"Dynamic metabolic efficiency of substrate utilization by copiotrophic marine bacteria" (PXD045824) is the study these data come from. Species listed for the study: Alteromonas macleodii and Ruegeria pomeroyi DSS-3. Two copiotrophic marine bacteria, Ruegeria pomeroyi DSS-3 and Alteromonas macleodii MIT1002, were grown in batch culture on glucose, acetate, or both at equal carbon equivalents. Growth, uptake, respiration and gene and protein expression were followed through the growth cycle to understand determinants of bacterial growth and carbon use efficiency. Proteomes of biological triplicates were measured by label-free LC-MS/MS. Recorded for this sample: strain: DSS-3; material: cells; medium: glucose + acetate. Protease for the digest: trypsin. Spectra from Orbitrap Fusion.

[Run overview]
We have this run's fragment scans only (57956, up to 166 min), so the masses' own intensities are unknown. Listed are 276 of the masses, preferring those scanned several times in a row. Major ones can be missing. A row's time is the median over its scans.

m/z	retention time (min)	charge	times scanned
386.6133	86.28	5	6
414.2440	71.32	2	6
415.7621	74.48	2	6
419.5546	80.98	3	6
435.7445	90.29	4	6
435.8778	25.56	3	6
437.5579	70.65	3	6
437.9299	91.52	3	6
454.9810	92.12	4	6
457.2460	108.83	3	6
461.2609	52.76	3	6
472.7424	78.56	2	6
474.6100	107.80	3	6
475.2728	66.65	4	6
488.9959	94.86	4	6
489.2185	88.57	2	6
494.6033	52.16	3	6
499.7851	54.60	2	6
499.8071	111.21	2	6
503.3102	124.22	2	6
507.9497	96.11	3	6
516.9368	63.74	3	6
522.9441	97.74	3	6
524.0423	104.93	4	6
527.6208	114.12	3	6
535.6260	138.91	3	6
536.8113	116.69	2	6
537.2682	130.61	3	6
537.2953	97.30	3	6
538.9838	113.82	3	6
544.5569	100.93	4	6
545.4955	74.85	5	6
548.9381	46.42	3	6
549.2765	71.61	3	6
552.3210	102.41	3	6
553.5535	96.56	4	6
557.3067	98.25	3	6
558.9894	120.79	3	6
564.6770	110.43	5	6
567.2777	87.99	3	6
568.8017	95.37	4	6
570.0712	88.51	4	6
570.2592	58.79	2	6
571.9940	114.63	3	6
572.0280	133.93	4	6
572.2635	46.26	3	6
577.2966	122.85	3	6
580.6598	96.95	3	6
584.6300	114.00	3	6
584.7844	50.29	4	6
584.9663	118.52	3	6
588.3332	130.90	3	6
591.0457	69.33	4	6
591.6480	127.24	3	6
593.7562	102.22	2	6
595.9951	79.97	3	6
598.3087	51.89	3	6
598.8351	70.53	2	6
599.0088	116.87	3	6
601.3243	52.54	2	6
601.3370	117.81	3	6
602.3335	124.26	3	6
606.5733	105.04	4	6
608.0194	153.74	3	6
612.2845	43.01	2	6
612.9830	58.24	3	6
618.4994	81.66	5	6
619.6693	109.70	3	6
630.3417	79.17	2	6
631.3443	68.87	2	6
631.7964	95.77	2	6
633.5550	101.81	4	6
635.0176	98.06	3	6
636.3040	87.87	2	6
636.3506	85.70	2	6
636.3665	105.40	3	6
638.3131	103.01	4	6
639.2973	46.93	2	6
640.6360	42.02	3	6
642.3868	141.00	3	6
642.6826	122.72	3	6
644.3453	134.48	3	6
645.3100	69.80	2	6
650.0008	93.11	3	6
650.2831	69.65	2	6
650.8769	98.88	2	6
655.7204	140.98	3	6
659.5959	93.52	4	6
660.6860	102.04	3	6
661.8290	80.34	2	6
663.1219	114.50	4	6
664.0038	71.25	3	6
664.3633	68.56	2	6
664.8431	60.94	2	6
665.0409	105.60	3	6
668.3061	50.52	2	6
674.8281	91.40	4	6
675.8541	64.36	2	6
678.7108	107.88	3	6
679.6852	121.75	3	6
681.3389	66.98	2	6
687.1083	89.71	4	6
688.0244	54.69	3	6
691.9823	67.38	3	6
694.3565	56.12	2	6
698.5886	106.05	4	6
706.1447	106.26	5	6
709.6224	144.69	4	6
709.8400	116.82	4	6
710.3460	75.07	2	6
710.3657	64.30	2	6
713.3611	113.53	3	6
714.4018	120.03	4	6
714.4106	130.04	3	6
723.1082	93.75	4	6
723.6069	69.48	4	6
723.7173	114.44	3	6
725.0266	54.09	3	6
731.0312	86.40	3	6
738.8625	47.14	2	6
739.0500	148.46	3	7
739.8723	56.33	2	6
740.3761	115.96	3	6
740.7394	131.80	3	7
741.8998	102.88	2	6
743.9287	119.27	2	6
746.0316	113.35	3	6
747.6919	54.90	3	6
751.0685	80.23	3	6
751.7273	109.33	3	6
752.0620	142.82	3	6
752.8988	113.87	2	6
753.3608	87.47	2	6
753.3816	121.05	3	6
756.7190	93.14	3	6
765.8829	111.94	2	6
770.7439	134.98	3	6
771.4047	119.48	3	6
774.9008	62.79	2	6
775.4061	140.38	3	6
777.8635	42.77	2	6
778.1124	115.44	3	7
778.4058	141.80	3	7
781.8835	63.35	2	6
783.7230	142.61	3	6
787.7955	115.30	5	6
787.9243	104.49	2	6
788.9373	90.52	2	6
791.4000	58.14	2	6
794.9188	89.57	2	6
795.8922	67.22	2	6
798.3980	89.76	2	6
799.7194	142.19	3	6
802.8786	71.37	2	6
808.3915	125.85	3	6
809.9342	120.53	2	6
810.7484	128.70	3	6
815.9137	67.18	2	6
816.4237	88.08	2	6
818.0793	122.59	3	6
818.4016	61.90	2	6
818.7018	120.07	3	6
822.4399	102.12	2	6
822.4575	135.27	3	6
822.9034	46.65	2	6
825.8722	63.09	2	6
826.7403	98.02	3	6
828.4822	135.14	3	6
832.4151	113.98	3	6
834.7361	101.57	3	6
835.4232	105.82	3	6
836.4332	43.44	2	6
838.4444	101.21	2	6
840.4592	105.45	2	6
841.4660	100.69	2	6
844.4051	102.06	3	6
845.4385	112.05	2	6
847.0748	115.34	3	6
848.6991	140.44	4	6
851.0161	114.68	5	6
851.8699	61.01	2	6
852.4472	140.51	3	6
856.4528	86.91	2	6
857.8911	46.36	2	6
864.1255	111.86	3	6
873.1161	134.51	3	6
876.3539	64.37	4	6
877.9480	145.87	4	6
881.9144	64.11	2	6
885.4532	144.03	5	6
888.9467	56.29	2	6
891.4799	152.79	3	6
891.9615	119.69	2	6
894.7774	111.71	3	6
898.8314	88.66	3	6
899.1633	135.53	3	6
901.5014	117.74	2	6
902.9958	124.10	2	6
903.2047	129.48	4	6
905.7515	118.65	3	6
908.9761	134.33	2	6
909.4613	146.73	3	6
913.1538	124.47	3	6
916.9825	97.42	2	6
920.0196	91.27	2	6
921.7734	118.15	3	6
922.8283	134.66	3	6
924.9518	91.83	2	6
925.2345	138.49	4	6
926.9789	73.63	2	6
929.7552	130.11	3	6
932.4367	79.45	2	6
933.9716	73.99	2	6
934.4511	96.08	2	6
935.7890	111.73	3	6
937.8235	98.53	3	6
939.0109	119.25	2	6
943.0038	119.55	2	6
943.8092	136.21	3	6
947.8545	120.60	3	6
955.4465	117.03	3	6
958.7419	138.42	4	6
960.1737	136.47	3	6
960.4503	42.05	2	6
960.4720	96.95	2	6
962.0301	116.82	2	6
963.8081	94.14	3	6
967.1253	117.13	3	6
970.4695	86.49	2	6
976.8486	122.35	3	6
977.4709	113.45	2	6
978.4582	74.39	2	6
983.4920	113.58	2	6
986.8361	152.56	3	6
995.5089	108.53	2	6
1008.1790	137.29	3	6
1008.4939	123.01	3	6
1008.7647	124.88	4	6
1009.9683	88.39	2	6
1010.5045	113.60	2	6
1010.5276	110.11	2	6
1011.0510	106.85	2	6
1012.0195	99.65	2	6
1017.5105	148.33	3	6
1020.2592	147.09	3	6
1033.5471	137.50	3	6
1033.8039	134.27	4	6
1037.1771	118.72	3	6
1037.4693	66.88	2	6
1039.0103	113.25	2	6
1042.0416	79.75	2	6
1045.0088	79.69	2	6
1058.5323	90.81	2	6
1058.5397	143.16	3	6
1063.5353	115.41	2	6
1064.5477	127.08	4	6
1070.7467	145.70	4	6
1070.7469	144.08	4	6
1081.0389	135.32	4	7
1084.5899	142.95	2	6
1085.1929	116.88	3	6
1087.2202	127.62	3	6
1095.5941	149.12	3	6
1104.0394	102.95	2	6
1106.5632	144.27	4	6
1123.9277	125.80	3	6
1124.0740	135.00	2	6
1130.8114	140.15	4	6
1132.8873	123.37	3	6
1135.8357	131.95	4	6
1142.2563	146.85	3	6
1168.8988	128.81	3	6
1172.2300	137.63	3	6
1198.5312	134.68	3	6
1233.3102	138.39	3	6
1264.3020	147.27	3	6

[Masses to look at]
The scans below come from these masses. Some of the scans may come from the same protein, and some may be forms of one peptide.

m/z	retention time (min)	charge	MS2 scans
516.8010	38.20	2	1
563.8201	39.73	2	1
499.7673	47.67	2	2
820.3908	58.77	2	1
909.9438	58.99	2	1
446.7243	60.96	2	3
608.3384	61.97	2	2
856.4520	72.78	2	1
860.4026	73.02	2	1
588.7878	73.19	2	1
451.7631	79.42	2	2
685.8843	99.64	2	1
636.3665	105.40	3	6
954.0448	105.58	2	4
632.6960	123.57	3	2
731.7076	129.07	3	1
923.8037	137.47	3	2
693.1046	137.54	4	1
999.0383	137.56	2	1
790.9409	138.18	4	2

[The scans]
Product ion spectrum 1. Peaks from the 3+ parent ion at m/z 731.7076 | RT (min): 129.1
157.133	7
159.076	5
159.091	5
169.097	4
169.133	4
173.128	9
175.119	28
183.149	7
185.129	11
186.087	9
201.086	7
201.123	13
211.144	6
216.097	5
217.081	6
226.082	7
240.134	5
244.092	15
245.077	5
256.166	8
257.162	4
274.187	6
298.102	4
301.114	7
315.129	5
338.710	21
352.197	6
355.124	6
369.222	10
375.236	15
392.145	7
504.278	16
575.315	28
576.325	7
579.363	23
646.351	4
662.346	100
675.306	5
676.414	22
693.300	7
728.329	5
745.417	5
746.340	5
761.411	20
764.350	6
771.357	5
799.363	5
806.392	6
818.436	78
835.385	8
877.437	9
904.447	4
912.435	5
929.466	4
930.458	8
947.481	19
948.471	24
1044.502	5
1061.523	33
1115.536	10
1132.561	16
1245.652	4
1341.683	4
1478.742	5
Leading candidate: LSTDEFLAALANEGVSAETVR
P(correct): 99%
Other contenders: none close
Identified fragments:
175.119  y1
274.187  y2
375.236  y3
504.278  y4
575.315  y5
662.346  y6
761.411  y7
818.436  y8
947.481  y9
1061.523  y10
1132.561  y11
1245.652  y12
201.123  b2
806.392  b7
877.437  b8
948.471  b9
257.162  y2-NH3
929.466  y9-H2O
1044.502  y10-NH3
1115.536  y11-NH3
675.306  b6-H2O
930.458  b9-H2O
173.128  a2
157.133  LA-CO internal
159.076  SA internal
185.129  LA internal
186.087  AN internal
201.086  AE internal
216.097  NE-CO internal
217.081  TD internal
226.082  NE-H2O internal
244.092  NE internal
245.077  DE internal
256.166  LAA internal
301.114  NEG internal
315.129  ANE internal
392.145  DEF internal

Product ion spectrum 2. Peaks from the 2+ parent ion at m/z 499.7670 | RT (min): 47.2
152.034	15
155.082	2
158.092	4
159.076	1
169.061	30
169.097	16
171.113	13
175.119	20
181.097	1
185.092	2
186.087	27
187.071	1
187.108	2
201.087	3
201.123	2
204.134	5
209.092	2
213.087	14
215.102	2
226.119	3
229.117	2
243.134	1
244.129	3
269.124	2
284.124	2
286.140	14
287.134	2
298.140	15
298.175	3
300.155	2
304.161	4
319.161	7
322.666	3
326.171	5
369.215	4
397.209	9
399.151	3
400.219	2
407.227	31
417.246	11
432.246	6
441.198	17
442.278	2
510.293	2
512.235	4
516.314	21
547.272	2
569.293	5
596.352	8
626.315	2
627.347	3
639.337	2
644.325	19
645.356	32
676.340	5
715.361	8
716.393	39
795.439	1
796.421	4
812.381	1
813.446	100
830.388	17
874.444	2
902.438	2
Leading candidate: GQPAEVLER
P(correct): 99%
Other contenders: none close
Identified fragments:
175.119  y1
304.161  y2
417.246  y3
516.314  y4
645.356  y5
716.393  y6
813.446  y7
407.227  y7++
186.087  b2
287.134  y2-NH3
400.219  y3-NH3
627.347  y5-H2O
795.439  y7-H2O
796.421  y7-NH3
169.061  b2-NH3
158.092  a2
169.097  PA internal
201.087  AE internal
201.123  EV-CO internal
226.119  QP internal
229.117  EV internal
243.134  LE internal
298.140  PAE internal
300.155  AEV internal
397.209  PAEV internal
510.293  PAEVL internal
639.337  PAEVLE internal
Likely also present: AVDAPDIDKG, 2+, precursor 500.75. Ions: b2 171.113, y2 204.134, b3 286.140, y3 319.161, y4 432.246, y5 547.272, y6 644.325, y7 715.361, y8 830.388

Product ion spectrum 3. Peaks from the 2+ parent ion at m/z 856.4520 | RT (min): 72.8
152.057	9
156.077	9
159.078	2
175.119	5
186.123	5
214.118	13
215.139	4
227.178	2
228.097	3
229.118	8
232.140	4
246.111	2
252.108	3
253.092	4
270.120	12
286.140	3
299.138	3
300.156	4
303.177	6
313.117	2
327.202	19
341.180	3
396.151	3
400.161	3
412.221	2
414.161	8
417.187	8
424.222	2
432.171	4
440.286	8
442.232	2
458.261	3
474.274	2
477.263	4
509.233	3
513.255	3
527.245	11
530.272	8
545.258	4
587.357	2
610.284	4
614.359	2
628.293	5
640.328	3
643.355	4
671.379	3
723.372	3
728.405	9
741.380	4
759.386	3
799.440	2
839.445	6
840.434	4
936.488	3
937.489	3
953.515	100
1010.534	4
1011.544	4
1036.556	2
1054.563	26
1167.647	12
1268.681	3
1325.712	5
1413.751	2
Leading candidate: IDASGTLTPGAGGPTLAGR
P(correct): 99%
Other contenders: none close
Identified fragments:
175.119  y1
232.140  y2
303.177  y3
614.359  y6
671.379  y7
728.405  y8
799.440  y9
953.515  y11
477.263  y11++
1054.563  y12
1167.647  y13
1325.712  y15
229.118  b2
300.156  b3
545.258  b6
759.386  b8
839.445  y10-NH3
936.488  y11-NH3
1036.556  y12-H2O
527.245  b6-H2O
640.328  b7-H2O
741.380  b8-H2O
215.139  TL internal
937.489  y11-NH3 13C

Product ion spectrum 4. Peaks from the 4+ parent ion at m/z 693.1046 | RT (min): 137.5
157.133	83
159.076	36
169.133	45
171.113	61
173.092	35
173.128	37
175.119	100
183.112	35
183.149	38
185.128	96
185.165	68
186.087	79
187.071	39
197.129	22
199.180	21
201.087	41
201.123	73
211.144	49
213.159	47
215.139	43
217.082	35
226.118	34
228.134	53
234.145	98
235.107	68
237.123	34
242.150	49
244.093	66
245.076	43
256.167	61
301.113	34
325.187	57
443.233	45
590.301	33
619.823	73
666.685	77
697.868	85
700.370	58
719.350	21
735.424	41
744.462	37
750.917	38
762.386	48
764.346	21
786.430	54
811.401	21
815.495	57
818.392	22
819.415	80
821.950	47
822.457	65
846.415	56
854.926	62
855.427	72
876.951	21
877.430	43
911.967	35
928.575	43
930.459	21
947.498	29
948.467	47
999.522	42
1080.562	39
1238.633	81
Relative to scan 1, this peptide measures about 576.29 Da heavier. The peaks in common include that scan's b2, b8 and b9. Shifted by that mass: scan 1's y4 to 1080.562 (y9 here), y6 to 1238.633 (y11 here).
Leading candidate: LSTDEFLAALANEGVSAETVRDFVSK
P(correct): 90%
Other contenders: none close
Identified fragments:
234.145  y2
1080.562  y9
1238.633  y11
619.823  y11++
697.868  y13++
762.386  y14++
819.415  y15++
854.926  y16++
201.123  b2
877.430  b8
948.467  b9
846.415  y16-NH3++
183.112  b2-H2O
930.459  b9-H2O
173.128  a2
256.167  LAA internal
301.113  NEG internal
855.427  y16++ 13C

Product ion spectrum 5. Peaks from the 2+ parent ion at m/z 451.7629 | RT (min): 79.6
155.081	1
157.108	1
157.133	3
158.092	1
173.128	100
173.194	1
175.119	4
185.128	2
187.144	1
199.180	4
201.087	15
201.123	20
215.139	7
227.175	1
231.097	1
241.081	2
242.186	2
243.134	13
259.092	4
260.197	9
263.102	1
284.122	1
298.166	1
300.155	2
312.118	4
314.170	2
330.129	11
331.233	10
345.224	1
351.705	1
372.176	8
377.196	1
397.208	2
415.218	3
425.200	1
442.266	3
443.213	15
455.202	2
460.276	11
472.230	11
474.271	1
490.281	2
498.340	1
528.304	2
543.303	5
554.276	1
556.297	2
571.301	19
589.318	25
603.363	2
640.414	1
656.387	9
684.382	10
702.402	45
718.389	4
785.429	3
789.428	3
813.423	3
Leading candidate: SLIEEALK
P(correct): 99%
Other contenders: none close
Identified fragments:
260.197  y2
331.233  y3
460.276  y4
589.318  y5
702.402  y6
351.705  y6++
201.123  b2
242.186  y2-H2O
442.266  y4-H2O
554.276  b5-H2O
173.128  a2
157.133  AL-CO internal
185.128  AL internal
199.180  LI-CO internal
201.087  EA internal
215.139  IE-CO internal
227.175  LI internal
231.097  EE-CO internal
241.081  EE-H2O internal
243.134  IE internal
259.092  EE internal
312.118  EEA-H2O internal
314.170  EAL internal
330.129  EEA internal
372.176  IEE internal
443.213  IEEA internal
Likely also present: RWEVLEA, 2+, precursor 451.74. Ions: b3 472.230, b4 571.301, b5 684.382, b6 813.423

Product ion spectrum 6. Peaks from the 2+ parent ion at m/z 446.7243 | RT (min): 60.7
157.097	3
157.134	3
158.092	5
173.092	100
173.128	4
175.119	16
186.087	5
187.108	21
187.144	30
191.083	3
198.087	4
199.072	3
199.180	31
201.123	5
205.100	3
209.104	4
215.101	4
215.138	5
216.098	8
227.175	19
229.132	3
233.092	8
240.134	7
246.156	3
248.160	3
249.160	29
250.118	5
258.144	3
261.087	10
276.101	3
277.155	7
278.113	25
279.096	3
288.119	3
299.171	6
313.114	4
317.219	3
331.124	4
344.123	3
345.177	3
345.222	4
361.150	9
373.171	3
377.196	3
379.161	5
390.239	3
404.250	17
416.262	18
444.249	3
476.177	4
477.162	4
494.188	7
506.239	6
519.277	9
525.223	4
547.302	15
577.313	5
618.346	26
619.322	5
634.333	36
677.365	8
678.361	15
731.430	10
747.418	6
Leading candidate: LIYNTDPG
P(correct): 95%
Other contenders: none close
Identified fragments:
173.092  y2
288.119  y3
227.175  b2
390.239  b3
199.180  a2
313.114  NTD-H2O internal
331.124  NTD internal
361.150  YNT-H2O internal
379.161  YNT internal
494.188  YNTD internal
Likely also present: GSLSMGLAR, 2+, precursor 446.24. Ions: y1 175.119, y2 246.156, b3 258.144, b4 345.177, y4 416.262, y5 547.302, y6 634.333, y7 747.418

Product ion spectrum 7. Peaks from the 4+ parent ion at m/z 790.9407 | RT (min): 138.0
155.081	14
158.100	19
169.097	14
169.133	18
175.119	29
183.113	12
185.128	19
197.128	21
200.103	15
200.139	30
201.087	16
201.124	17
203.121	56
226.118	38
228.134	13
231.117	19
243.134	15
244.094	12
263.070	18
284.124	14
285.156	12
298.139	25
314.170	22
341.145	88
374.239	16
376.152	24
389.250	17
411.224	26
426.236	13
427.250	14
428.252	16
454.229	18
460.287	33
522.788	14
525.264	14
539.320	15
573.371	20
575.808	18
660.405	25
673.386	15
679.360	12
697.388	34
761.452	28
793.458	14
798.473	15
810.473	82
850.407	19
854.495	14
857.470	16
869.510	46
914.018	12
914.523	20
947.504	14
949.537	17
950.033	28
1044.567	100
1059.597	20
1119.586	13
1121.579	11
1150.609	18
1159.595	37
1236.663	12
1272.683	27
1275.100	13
Leading candidate: ISAKPAEIPQDIALELAKLDPGETSLALTR
P(correct): 99%
Other contenders: none close
Identified fragments:
175.119  y1
389.250  y3
460.287  y4
573.371  y5
660.405  y6
761.452  y7
1044.567  y10
522.788  y10++
1159.595  y11
1272.683  y12
857.470  y16++
914.018  y17++
949.537  y18++
201.124  b2
697.388  b7
810.473  b8
1150.609  b11
575.808  b11++
183.113  b2-H2O
284.124  PGE internal
298.139  PAE internal
314.170  AEI internal
341.145  PQD internal
411.224  PAEI internal
426.236  KPAE internal
428.252  AKLD internal
454.229  IPQD internal
525.264  PQDIA internal
914.523  y17++ 13C
950.033  y18++ 13C

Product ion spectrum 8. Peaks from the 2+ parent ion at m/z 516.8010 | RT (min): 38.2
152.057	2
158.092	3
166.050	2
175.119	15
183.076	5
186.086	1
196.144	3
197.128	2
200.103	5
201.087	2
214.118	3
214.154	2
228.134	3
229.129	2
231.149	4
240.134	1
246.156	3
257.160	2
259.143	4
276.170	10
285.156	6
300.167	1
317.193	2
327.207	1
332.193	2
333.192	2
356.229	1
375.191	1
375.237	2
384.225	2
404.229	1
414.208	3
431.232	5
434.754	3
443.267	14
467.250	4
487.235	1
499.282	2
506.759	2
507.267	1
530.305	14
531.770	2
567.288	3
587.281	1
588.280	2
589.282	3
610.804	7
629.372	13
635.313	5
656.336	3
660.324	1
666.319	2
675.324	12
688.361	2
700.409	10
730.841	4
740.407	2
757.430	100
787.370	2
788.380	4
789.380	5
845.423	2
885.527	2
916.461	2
Leading candidate: FKGAVVNAAR
P(correct): 99%
Other contenders: none close
Identified fragments:
175.119  y1
246.156  y2
317.193  y3
431.232  y4
530.305  y5
629.372  y6
700.409  y7
757.430  y8
885.527  y9
443.267  y9++
276.170  b2
333.192  b3
404.229  b4
158.092  y1-NH3
229.129  y2-NH3
300.167  y3-NH3
414.208  y4-NH3
740.407  y8-NH3
434.754  y9-NH3++
259.143  b2-NH3
186.086  NA internal
214.118  VN internal
228.134  GAV internal
257.160  KGA internal
285.156  VNA internal
356.229  KGAV internal
384.225  AVVN internal

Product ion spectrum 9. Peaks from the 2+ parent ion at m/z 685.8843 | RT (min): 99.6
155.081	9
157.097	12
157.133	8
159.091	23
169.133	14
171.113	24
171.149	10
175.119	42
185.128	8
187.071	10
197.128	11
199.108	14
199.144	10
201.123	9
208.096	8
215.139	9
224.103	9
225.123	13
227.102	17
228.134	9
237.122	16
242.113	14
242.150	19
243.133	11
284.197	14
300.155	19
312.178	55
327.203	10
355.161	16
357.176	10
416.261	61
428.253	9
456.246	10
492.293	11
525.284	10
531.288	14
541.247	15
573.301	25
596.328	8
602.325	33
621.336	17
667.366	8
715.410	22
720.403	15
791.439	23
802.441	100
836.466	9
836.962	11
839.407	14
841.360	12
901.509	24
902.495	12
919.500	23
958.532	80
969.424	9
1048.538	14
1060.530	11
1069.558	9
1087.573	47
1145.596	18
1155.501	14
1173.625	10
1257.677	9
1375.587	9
Leading candidate: LGIEGVSLADGALR
P(correct): 99%
Other contenders: none close
Identified fragments:
175.119  y1
416.261  y4
531.288  y5
602.325  y6
715.410  y7
802.441  y8
901.509  y9
958.532  y10
1087.573  y11
1257.677  y13
171.113  b2
284.197  b3
1069.558  y11-H2O
157.133  LA-CO internal
185.128  LA internal
187.071  EG internal
201.123  SL internal
215.139  IE-CO internal
225.123  IE-H2O internal
242.150  GAL internal
243.133  IE internal
300.155  GIE internal
357.176  GIEG internal
Likely also present: VGAPEQAVEGFLR, 2+, precursor 686.86. Ions: b2 157.097, b3 228.134, y4 492.293, y5 621.336, y6 720.403, y7 791.439, y8 919.500, y9 1048.538, y10 1145.596

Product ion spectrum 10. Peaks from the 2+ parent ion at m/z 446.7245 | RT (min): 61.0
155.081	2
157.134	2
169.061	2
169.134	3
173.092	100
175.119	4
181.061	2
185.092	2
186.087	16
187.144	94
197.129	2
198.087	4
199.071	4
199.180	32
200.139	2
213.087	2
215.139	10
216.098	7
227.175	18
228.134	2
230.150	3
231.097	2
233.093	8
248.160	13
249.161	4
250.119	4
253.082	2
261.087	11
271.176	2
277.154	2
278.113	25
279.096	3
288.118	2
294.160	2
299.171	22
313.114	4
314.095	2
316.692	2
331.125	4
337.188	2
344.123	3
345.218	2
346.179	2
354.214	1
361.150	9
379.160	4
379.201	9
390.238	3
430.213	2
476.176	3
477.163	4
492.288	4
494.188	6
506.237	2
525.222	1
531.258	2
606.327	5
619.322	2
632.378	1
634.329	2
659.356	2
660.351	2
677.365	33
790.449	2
Same precursor as scan 6 and at about the same time. The peaks in common include that scan's b2, b3, y2 and y3.
Leading candidate: LIYNTDPG
P(correct): 98%
Other contenders: none close
Identified fragments:
173.092  y2
288.118  y3
227.175  b2
390.238  b3
155.081  y2-H2O
199.180  a2
313.114  NTD-H2O internal
331.125  NTD internal
361.150  YNT-H2O internal
379.160  YNT internal
494.188  YNTD internal

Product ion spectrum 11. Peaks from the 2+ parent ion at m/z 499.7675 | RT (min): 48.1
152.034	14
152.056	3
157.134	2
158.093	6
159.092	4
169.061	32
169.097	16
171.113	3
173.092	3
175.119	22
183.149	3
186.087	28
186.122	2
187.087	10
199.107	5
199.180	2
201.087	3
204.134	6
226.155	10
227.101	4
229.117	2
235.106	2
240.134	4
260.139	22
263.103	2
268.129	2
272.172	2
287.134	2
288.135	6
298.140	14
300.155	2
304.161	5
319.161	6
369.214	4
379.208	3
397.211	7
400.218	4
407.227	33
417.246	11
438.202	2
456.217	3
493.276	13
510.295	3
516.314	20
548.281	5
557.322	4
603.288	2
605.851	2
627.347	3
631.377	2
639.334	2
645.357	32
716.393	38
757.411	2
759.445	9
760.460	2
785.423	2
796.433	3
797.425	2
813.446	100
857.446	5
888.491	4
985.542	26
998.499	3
The same precursor as scan 2. Recurring here: that scan's y1, y2, y3, y4, y5, y6, y7 and y7++.
Leading candidate: GQPAEVLER
P(correct): 99%
Other contenders: none close
Identified fragments:
175.119  y1
304.161  y2
417.246  y3
516.314  y4
645.357  y5
716.393  y6
813.446  y7
407.227  y7++
186.087  b2
287.134  y2-NH3
400.218  y3-NH3
627.347  y5-H2O
169.061  b2-NH3
158.093  a2
169.097  PA internal
173.092  AE-CO internal
201.087  AE internal
229.117  EV internal
298.140  PAE internal
300.155  AEV internal
397.211  PAEV internal
510.295  PAEVL internal
639.334  PAEVLE internal

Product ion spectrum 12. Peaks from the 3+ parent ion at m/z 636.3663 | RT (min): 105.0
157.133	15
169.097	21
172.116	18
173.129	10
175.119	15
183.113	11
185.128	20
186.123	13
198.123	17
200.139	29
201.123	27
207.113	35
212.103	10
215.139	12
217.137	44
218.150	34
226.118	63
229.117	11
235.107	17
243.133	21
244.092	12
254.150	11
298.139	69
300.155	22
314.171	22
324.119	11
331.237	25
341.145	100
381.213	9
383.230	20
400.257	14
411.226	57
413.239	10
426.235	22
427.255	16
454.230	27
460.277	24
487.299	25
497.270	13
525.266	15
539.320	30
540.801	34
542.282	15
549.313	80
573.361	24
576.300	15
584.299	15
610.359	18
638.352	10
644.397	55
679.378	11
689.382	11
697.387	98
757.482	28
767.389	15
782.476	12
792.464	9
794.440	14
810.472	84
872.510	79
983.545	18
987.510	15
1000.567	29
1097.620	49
Relative to scan 7, the neutral mass is about 1253.66 Da lighter. Recurring here: scan 7's b2, b7 and b8.
Leading candidate: ISAKPAEIPQDIALELAK
P(correct): 99%
Other contenders: none close
Identified fragments:
218.150  y2
331.237  y3
460.277  y4
573.361  y5
644.397  y6
757.482  y7
872.510  y8
1000.567  y9
1097.620  y10
549.313  y10++
201.123  b2
400.257  b4
697.387  b7
810.472  b8
200.139  y2-H2O
983.545  y9-NH3
540.801  y10-NH3++
183.113  b2-H2O
254.150  b3-H2O
383.230  b4-NH3
679.378  b7-H2O
792.464  b8-H2O
173.129  a2
782.476  a8
157.133  IA-CO internal
169.097  PA internal
185.128  IA internal
198.123  PQ-CO internal
215.139  EI-CO internal
226.118  PQ internal
229.117  DI internal
243.133  EI internal
244.092  QD internal
298.139  PAE internal
300.155  DIA internal
314.171  AEI internal
341.145  PQD internal
411.226  PAEI internal
413.239  DIAL internal
426.235  KPAE internal
427.255  IALE internal
454.230  IPQD internal
525.266  PQDIA internal
638.352  PQDIAL internal

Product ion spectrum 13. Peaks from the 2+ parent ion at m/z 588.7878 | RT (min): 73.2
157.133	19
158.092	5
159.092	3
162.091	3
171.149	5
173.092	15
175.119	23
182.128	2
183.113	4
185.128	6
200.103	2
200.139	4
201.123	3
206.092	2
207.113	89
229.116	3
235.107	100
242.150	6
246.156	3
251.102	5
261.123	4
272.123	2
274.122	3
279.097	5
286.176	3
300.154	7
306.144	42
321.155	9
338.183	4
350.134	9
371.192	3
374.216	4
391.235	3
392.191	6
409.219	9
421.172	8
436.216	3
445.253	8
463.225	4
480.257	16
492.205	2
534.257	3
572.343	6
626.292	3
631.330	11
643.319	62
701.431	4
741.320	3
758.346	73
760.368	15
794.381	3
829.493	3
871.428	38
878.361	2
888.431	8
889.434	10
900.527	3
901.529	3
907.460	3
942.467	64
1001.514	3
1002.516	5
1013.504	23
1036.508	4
Leading candidate: YAAIDYAAYR
P(correct): 99%
Other contenders: none close
Identified fragments:
175.119  y1
338.183  y2
409.219  y3
480.257  y4
643.319  y5
758.346  y6
871.428  y7
436.216  y7++
942.467  y8
1013.504  y9
235.107  b2
306.144  b3
534.257  b5
158.092  y1-NH3
321.155  y2-NH3
392.191  y3-NH3
463.225  y4-NH3
626.292  y5-NH3
741.320  y6-NH3
207.113  a2
157.133  AI-CO internal
185.128  AI internal
201.123  ID-CO internal
229.116  ID internal
251.102  DY-CO internal
279.097  DY internal
300.154  AID internal
350.134  DYA internal
371.192  AAID internal
421.172  DYAA internal
Likely also present: AAMAQILVNSR, 2+, precursor 587.32. Ions: b3 274.122, y6 701.431, y7 829.493, y8 900.527

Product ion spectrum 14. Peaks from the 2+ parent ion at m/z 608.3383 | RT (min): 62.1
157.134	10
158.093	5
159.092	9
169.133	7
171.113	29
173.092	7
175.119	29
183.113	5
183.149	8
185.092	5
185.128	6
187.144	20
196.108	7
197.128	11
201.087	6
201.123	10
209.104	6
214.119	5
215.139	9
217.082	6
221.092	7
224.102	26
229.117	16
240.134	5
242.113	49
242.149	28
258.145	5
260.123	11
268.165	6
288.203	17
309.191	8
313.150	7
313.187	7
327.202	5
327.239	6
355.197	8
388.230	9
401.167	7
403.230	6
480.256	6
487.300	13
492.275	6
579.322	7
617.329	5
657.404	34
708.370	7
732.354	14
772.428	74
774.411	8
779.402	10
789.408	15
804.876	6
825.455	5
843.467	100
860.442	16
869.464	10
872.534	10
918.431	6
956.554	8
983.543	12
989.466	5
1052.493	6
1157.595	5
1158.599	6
Leading candidate: GTTIADGIVAAAR
P(correct): 99%
Other contenders: none close
Identified fragments:
175.119  y1
388.230  y4
487.300  y5
657.404  y7
772.428  y8
843.467  y9
956.554  y10
260.123  b3
158.093  y1-NH3
825.455  y9-H2O
242.113  b3-H2O
355.197  b4-H2O
157.134  IA-CO internal
171.113  GI internal
185.128  IA internal
187.144  TI-CO internal
197.128  TI-H2O internal
214.119  AAA internal
215.139  TI internal
242.149  VAA internal
313.187  VAAA internal
Likely also present: LDAWDAEAAQK, 2+, precursor 609.30. Ions: b2 229.117, y6 617.329, y7 732.354, y8 918.431, y9 989.466

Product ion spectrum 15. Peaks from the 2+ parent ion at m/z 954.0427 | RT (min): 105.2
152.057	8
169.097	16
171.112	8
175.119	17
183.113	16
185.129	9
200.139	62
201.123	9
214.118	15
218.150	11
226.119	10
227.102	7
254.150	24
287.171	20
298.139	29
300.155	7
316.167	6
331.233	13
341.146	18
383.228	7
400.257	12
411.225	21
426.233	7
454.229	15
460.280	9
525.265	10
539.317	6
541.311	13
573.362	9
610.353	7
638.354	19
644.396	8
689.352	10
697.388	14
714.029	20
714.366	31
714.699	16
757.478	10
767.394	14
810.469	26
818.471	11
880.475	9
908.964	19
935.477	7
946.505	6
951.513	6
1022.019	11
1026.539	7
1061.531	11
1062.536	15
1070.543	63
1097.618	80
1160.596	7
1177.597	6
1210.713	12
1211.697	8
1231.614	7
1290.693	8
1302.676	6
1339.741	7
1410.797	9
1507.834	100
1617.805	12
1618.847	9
Same neutral mass as scan 12, in a different charge state and at about the same time. Recurring here: that scan's b8, y2, y3, y4, y5, y6, y7 and y10.
Leading candidate: ISAKPAEIPQDIALELAK
P(correct): 99%
Other contenders: none close
Identified fragments:
218.150  y2
331.233  y3
460.280  y4
573.362  y5
644.396  y6
757.478  y7
1097.618  y10
1210.713  y11
1339.741  y12
1410.797  y13
1507.834  y14
818.471  y15++
201.123  b2
400.257  b4
697.388  b7
810.469  b8
200.139  y2-H2O
183.113  b2-H2O
254.150  b3-H2O
383.228  b4-NH3
287.171  SAK internal
298.139  PAE internal
300.155  DIA internal
341.146  PQD internal
411.225  PAEI internal
426.233  KPAE internal
454.229  IPQD internal
525.265  PQDIA internal
638.354  PQDIAL internal

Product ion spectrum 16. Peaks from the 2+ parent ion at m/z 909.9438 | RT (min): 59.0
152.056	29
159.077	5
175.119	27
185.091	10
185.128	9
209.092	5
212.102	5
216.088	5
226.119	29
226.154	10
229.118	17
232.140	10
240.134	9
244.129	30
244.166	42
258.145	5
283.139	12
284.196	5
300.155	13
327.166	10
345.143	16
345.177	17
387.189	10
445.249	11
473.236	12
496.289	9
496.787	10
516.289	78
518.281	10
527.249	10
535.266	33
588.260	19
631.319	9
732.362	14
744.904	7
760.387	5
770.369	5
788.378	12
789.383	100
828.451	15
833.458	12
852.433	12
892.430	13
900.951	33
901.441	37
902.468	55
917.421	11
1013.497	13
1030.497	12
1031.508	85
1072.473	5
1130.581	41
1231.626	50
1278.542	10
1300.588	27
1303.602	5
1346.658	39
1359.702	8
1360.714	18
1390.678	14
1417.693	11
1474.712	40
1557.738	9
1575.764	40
Leading candidate: DKTGADTVEIGTDAGGVGR
P(correct): 99%
Other contenders: none close
Identified fragments:
175.119  y1
232.140  y2
445.249  y5
516.289  y6
631.319  y7
732.362  y8
789.383  y9
902.468  y10
1031.508  y11
1130.581  y12
1231.626  y13
1346.658  y14
1417.693  y15
1474.712  y16
1575.764  y17
852.433  y18++
244.129  b2
345.177  b3
473.236  b5
588.260  b6
788.378  b8
917.421  b9
1030.497  b10
1303.602  b13
1557.738  y17-H2O
226.119  b2-H2O
327.166  b3-H2O
770.369  b8-H2O
535.266  b11-H2O++
760.387  a8
159.077  TG internal
229.118  VE internal
300.155  EIG internal
345.143  TGAD internal
387.189  ADTV internal

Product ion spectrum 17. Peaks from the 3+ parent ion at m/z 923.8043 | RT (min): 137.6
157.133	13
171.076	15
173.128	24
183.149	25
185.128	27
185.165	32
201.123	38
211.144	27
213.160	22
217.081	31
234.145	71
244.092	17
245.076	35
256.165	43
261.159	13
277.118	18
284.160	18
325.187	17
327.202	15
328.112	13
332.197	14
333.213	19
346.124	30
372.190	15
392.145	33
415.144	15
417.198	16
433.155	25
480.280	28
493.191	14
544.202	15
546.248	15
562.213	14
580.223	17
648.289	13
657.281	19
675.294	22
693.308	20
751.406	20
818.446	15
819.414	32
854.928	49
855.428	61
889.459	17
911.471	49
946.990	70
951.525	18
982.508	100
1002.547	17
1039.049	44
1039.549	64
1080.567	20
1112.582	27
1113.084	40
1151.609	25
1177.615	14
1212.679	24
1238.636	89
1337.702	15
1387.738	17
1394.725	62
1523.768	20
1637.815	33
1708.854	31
The same neutral mass as scan 4, at another charge and at about the same time. Shared peaks include scan 4's b2, y2, y9, y11, y15++ and y16++.
Leading candidate: LSTDEFLAALANEGVSAETVRDFVSK
P(correct): 99%
Other contenders: none close
Identified fragments:
234.145  y2
333.213  y3
480.280  y4
751.406  y6
951.525  y8
1080.567  y9
1151.609  y10
1238.636  y11
1337.702  y12
1394.725  y13
1523.768  y14
1637.815  y15
819.414  y15++
1708.854  y16
854.928  y16++
911.471  y17++
946.990  y18++
982.508  y19++
1039.049  y20++
1112.582  y21++
201.123  b2
417.198  b4
693.308  b6
284.160  b3-H2O
675.294  b6-H2O
173.128  a2
157.133  LA-CO internal
185.128  LA internal
217.081  TD internal
244.092  NE internal
245.076  DE internal
256.165  LAA internal
261.159  FL internal
277.118  EF internal
327.202  AALA internal
328.112  TDE-H2O internal
332.197  FLA internal
346.124  TDE internal
392.145  DEF internal
433.155  STDE internal
493.191  TDEF internal
855.428  y16++ 13C
1039.549  y20++ 13C
1113.084  y21++ 13C

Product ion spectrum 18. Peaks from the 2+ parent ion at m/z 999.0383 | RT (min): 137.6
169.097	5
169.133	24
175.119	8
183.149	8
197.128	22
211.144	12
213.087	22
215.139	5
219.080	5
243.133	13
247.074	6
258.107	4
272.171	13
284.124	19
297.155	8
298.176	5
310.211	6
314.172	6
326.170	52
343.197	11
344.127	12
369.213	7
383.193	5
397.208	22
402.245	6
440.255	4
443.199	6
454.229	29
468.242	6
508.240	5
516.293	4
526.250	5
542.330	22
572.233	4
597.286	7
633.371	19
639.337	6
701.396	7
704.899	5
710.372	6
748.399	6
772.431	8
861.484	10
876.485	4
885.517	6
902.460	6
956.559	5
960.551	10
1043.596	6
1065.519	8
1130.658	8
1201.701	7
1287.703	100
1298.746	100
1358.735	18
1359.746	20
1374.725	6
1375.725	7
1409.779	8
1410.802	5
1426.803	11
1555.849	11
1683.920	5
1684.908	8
Leading candidate: IEAPDLAPFSALAGLELGGR
P(correct): 99%
Other contenders: none close
Identified fragments:
175.119  y1
402.245  y4
701.396  y7
772.431  y8
885.517  y9
956.559  y10
1043.596  y11
1287.703  y13
1358.735  y14
1683.920  y17
243.133  b2
314.172  b3
526.250  b5
639.337  b6
710.372  b7
508.240  b5-H2O
215.139  a2
284.124  APD internal
326.170  PDL internal
343.197  SALA internal
397.208  APDL internal
1359.746  y14 13C
Likely also present: DMPVEQPAGLVLDTFLPR, 2+, precursor 999.52. Ions: b2 247.074, y2 272.171, b3 344.127, b4 443.199, y5 633.371, y6 748.399, y7 861.484, y8 960.551, y10 1130.658, y11 1201.701, y12 1298.746, y13 1426.803, y14 1555.849

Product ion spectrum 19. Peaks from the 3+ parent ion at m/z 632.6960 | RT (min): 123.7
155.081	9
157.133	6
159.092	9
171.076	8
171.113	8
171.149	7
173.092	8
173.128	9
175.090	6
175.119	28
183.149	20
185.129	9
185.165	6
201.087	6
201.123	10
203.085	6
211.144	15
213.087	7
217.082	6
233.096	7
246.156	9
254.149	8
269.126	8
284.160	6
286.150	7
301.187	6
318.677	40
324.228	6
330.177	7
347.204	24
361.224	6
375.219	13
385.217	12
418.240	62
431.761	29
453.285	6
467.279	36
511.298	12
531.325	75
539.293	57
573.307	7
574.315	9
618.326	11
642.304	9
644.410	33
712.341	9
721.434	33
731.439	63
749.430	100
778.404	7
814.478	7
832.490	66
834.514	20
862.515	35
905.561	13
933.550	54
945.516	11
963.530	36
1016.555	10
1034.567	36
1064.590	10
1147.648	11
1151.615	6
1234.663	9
Leading candidate: ERPGVPIIAMTSLLATAR
P(correct): 98%
Other contenders: none close
Identified fragments:
175.119  y1
246.156  y2
347.204  y3
418.240  y4
531.325  y5
644.410  y6
731.439  y7
832.490  y8
963.530  y9
1034.567  y10
1147.648  y11
286.150  b2
539.293  b5
318.677  b6++
749.430  b7
375.219  b7++
862.515  b8
431.761  b8++
933.550  b9
467.279  b9++
1064.590  b10
330.177  y3-NH3
814.478  y8-H2O
945.516  y9-H2O
1016.555  y10-H2O
269.126  b2-NH3
574.315  b11-H2O++
1234.663  b12-H2O
511.298  a5
721.434  a7
834.514  a8
905.561  a9
155.081  PG internal
157.133  IA-CO internal
173.092  AT internal
173.128  SL-CO internal
175.090  AM-CO internal
183.149  PI-CO internal
185.129  IA internal
201.123  SL internal
203.085  AM internal
211.144  PI internal
233.096  MT internal
254.149  PGV internal
324.228  PII internal

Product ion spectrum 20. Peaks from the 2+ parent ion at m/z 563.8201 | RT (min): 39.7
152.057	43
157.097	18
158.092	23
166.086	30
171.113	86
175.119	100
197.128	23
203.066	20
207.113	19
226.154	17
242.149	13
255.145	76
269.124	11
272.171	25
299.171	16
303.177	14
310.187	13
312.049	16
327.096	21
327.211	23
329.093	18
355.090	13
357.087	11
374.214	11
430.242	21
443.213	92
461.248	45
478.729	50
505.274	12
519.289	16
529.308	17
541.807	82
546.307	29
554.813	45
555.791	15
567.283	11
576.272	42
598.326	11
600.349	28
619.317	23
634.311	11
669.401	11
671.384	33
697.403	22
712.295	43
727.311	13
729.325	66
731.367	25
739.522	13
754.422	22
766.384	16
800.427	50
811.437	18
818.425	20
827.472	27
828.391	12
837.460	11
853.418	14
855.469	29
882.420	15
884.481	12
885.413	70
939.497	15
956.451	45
Leading candidate: GLREAAVGTPR
P(correct): 99%
Other contenders: none close
Identified fragments:
175.119  y1
272.171  y2
430.242  y4
529.308  y5
600.349  y6
671.384  y7
800.427  y8
171.113  b2
327.211  b3
598.326  b6
697.403  b7
754.422  b8
855.469  b9
158.092  y1-NH3
255.145  y2-NH3
939.497  y9-NH3
310.187  b3-NH3
837.460  b9-H2O
669.401  a7
827.472  a9
554.813  p-H2O++
242.149  AAV internal
299.171  AAVG internal

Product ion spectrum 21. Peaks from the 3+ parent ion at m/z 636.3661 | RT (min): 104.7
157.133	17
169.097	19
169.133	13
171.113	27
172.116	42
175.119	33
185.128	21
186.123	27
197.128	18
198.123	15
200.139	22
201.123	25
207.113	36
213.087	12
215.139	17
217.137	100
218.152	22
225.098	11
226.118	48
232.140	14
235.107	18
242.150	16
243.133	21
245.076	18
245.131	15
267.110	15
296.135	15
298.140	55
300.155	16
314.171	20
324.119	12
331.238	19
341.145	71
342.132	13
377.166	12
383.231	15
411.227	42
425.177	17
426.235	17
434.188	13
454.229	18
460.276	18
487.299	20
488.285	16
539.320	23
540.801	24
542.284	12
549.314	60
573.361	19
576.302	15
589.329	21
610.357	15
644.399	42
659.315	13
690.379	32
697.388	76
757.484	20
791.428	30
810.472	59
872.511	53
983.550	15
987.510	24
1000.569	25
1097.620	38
The same precursor as scan 12 and at about the same time. The peaks in common include that scan's y4, y5, y6, y7, y8, y9, y10 and y10++.
Leading candidate: ISAKPAEIPQDIALELAK
P(correct): 99%
Other contenders: none close
Identified fragments:
218.152  y2
331.238  y3
460.276  y4
573.361  y5
644.399  y6
757.484  y7
872.511  y8
1000.569  y9
1097.620  y10
549.314  y10++
201.123  b2
697.388  b7
810.472  b8
200.139  y2-H2O
983.550  y9-NH3
540.801  y10-NH3++
383.231  b4-NH3
298.140  PAE internal
300.155  DIA internal
314.171  AEI internal
341.145  PQD internal
411.227  PAEI internal
426.235  KPAE internal
454.229  IPQD internal
Likely also present: GLAYMEPDELTTTALER, 3+, precursor 637.31. Ions: b2 171.113, y1 175.119, b3 242.150, y4 488.285, y5 589.329, y6 690.379, y7 791.428

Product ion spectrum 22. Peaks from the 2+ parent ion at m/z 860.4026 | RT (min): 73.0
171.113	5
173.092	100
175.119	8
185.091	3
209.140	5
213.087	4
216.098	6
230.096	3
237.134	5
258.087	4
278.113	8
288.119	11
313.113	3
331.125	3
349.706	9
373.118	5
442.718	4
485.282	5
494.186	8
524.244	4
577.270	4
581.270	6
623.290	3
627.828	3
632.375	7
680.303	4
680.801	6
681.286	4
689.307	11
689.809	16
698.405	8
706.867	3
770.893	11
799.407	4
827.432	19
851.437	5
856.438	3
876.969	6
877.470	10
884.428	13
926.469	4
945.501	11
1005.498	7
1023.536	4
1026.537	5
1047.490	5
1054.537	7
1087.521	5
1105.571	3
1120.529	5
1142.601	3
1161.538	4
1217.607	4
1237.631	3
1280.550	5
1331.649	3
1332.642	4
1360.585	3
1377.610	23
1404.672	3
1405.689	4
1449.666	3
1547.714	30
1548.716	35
Relative to scan 10, the neutral mass is about 827.36 Da heavier. Shared peaks include scan 10's y2 and y3. Moved by the same mass: scan 10's b2 to 1054.537 (b9 here), b3 to 1217.607 (b10 here).
Leading candidate: VAPC(+57.02)DERLIYNTDPG
P(correct): 90%
Other contenders: none close
Identified fragments:
173.092  y2
288.119  y3
171.113  b2
1054.537  b9
1217.607  b10
1331.649  b11
1547.714  b13
1026.537  a9
313.113  NTD-H2O internal
331.125  NTD internal
373.118  PC(+57.02)D internal
494.186  YNTD internal
1332.642  b11 13C
1548.716  b13 13C

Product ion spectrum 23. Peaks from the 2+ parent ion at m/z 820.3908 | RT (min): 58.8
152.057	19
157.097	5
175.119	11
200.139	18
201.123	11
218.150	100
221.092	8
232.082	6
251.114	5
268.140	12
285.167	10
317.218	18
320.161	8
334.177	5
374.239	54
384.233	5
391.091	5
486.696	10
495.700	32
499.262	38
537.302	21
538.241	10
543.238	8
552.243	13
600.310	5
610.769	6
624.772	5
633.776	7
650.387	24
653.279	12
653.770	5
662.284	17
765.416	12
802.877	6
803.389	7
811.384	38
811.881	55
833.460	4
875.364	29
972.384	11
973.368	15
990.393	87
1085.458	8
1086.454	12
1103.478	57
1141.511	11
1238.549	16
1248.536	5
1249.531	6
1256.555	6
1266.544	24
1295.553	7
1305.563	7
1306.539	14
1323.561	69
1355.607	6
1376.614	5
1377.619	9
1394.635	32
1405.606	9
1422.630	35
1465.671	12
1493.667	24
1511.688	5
Leading candidate: QRVDTC(+57.02)DDLYGVAK
P(correct): 99%
Other contenders: none close
Identified fragments:
218.150  y2
317.218  y3
374.239  y4
537.302  y5
650.387  y6
765.416  y7
1141.511  y10
1256.555  y11
1355.607  y12
285.167  b2
384.233  b3
499.262  b4
600.310  b5
875.364  b7
990.393  b8
495.700  b8++
1103.478  b9
552.243  b9++
1266.544  b10
633.776  b10++
1323.561  b11
662.284  b11++
1422.630  b12
1493.667  b13
200.139  y2-H2O
201.123  y2-NH3
268.140  b2-NH3
972.384  b8-H2O
973.368  b8-NH3
486.696  b8-H2O++
1085.458  b9-H2O
1086.454  b9-NH3
543.238  b9-H2O++
1248.536  b10-H2O
624.772  b10-H2O++
1305.563  b11-H2O
1306.539  b11-NH3
653.279  b11-H2O++
653.770  b11-NH3++
1405.606  b12-NH3
1238.549  a10
1394.635  a12
1465.671  a13
811.384  p-H2O++
811.881  p-NH3++
157.097  GV internal
221.092  YG internal
320.161  YGV internal
334.177  LYG internal
391.091  C(+57.02)DD internal
1249.531  b10-H2O 13C

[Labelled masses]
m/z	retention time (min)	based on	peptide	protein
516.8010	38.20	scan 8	FKGAVVNAAR	pyk
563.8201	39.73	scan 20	GLREAAVGTPR	Parvulin-like PPIase (Q5LQN2)
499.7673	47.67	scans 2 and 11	GQPAEVLER	Parvulin-like PPIase (Q5LQN2)
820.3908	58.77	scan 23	QRVDTC(+57.02)DDLYGVAK	Parvulin-like PPIase (Q5LQN2)
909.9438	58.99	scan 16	DKTGADTVEIGTDAGGVGR	Translocation and assembly module TamB C-terminal domain-containing protein (Q5LV35)
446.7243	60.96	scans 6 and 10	LIYNTDPG	pyk
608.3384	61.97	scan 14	GTTIADGIVAAAR	pyk
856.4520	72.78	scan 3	IDASGTLTPGAGGPTLAGR	Translocation and assembly module TamB C-terminal domain-containing protein (Q5LV35)
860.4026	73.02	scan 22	VAPC(+57.02)DERLIYNTDPG	pyk
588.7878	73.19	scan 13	YAAIDYAAYR	Parvulin-like PPIase (Q5LQN2)
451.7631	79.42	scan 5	SLIEEALK	Parvulin-like PPIase (Q5LQN2)
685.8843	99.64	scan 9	LGIEGVSLADGALR	Translocation and assembly module TamB C-terminal domain-containing protein (Q5LV35)
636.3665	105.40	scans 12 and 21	ISAKPAEIPQDIALELAK	Parvulin-like PPIase (Q5LQN2)
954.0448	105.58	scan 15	ISAKPAEIPQDIALELAK	Parvulin-like PPIase (Q5LQN2)
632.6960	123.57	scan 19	ERPGVPIIAMTSLLATAR	pyk
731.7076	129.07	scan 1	LSTDEFLAALANEGVSAETVR	Parvulin-like PPIase (Q5LQN2)
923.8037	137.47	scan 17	LSTDEFLAALANEGVSAETVRDFVSK	Parvulin-like PPIase (Q5LQN2)
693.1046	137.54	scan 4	LSTDEFLAALANEGVSAETVRDFVSK	Parvulin-like PPIase (Q5LQN2)
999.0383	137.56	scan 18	IEAPDLAPFSALAGLELGGR	Translocation and assembly module TamB C-terminal domain-containing protein (Q5LV35)
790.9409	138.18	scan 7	ISAKPAEIPQDIALELAKLDPGETSLALTR	Parvulin-like PPIase (Q5LQN2)

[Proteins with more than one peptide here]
- Scans 1, 2, 4, 5, 7, 11, 12, 13, 15, 17, 20, 21 and 23: 9 peptides of Parvulin-like PPIase (SPO2456, Q5LQN2). These scans cover residues 75-82, 111-136, 266-286 and 304-356 of its 412 residues.
- Scans 3, 9, 16 and 18: 4 peptides of Translocation and assembly module TamB C-terminal domain-containing protein (SPO0867, Q5LV35). These scans cover residues 298-311, 402-420, 710-729 and 1285-1303 of its 1360 residues.
- Scans 6, 8, 10, 14, 19 and 22: 5 peptides of Pyruvate kinase (pyk, Q5LMG3). These scans cover residues 350-362, 389-406, 425-434 and 467-481 of its 481 residues.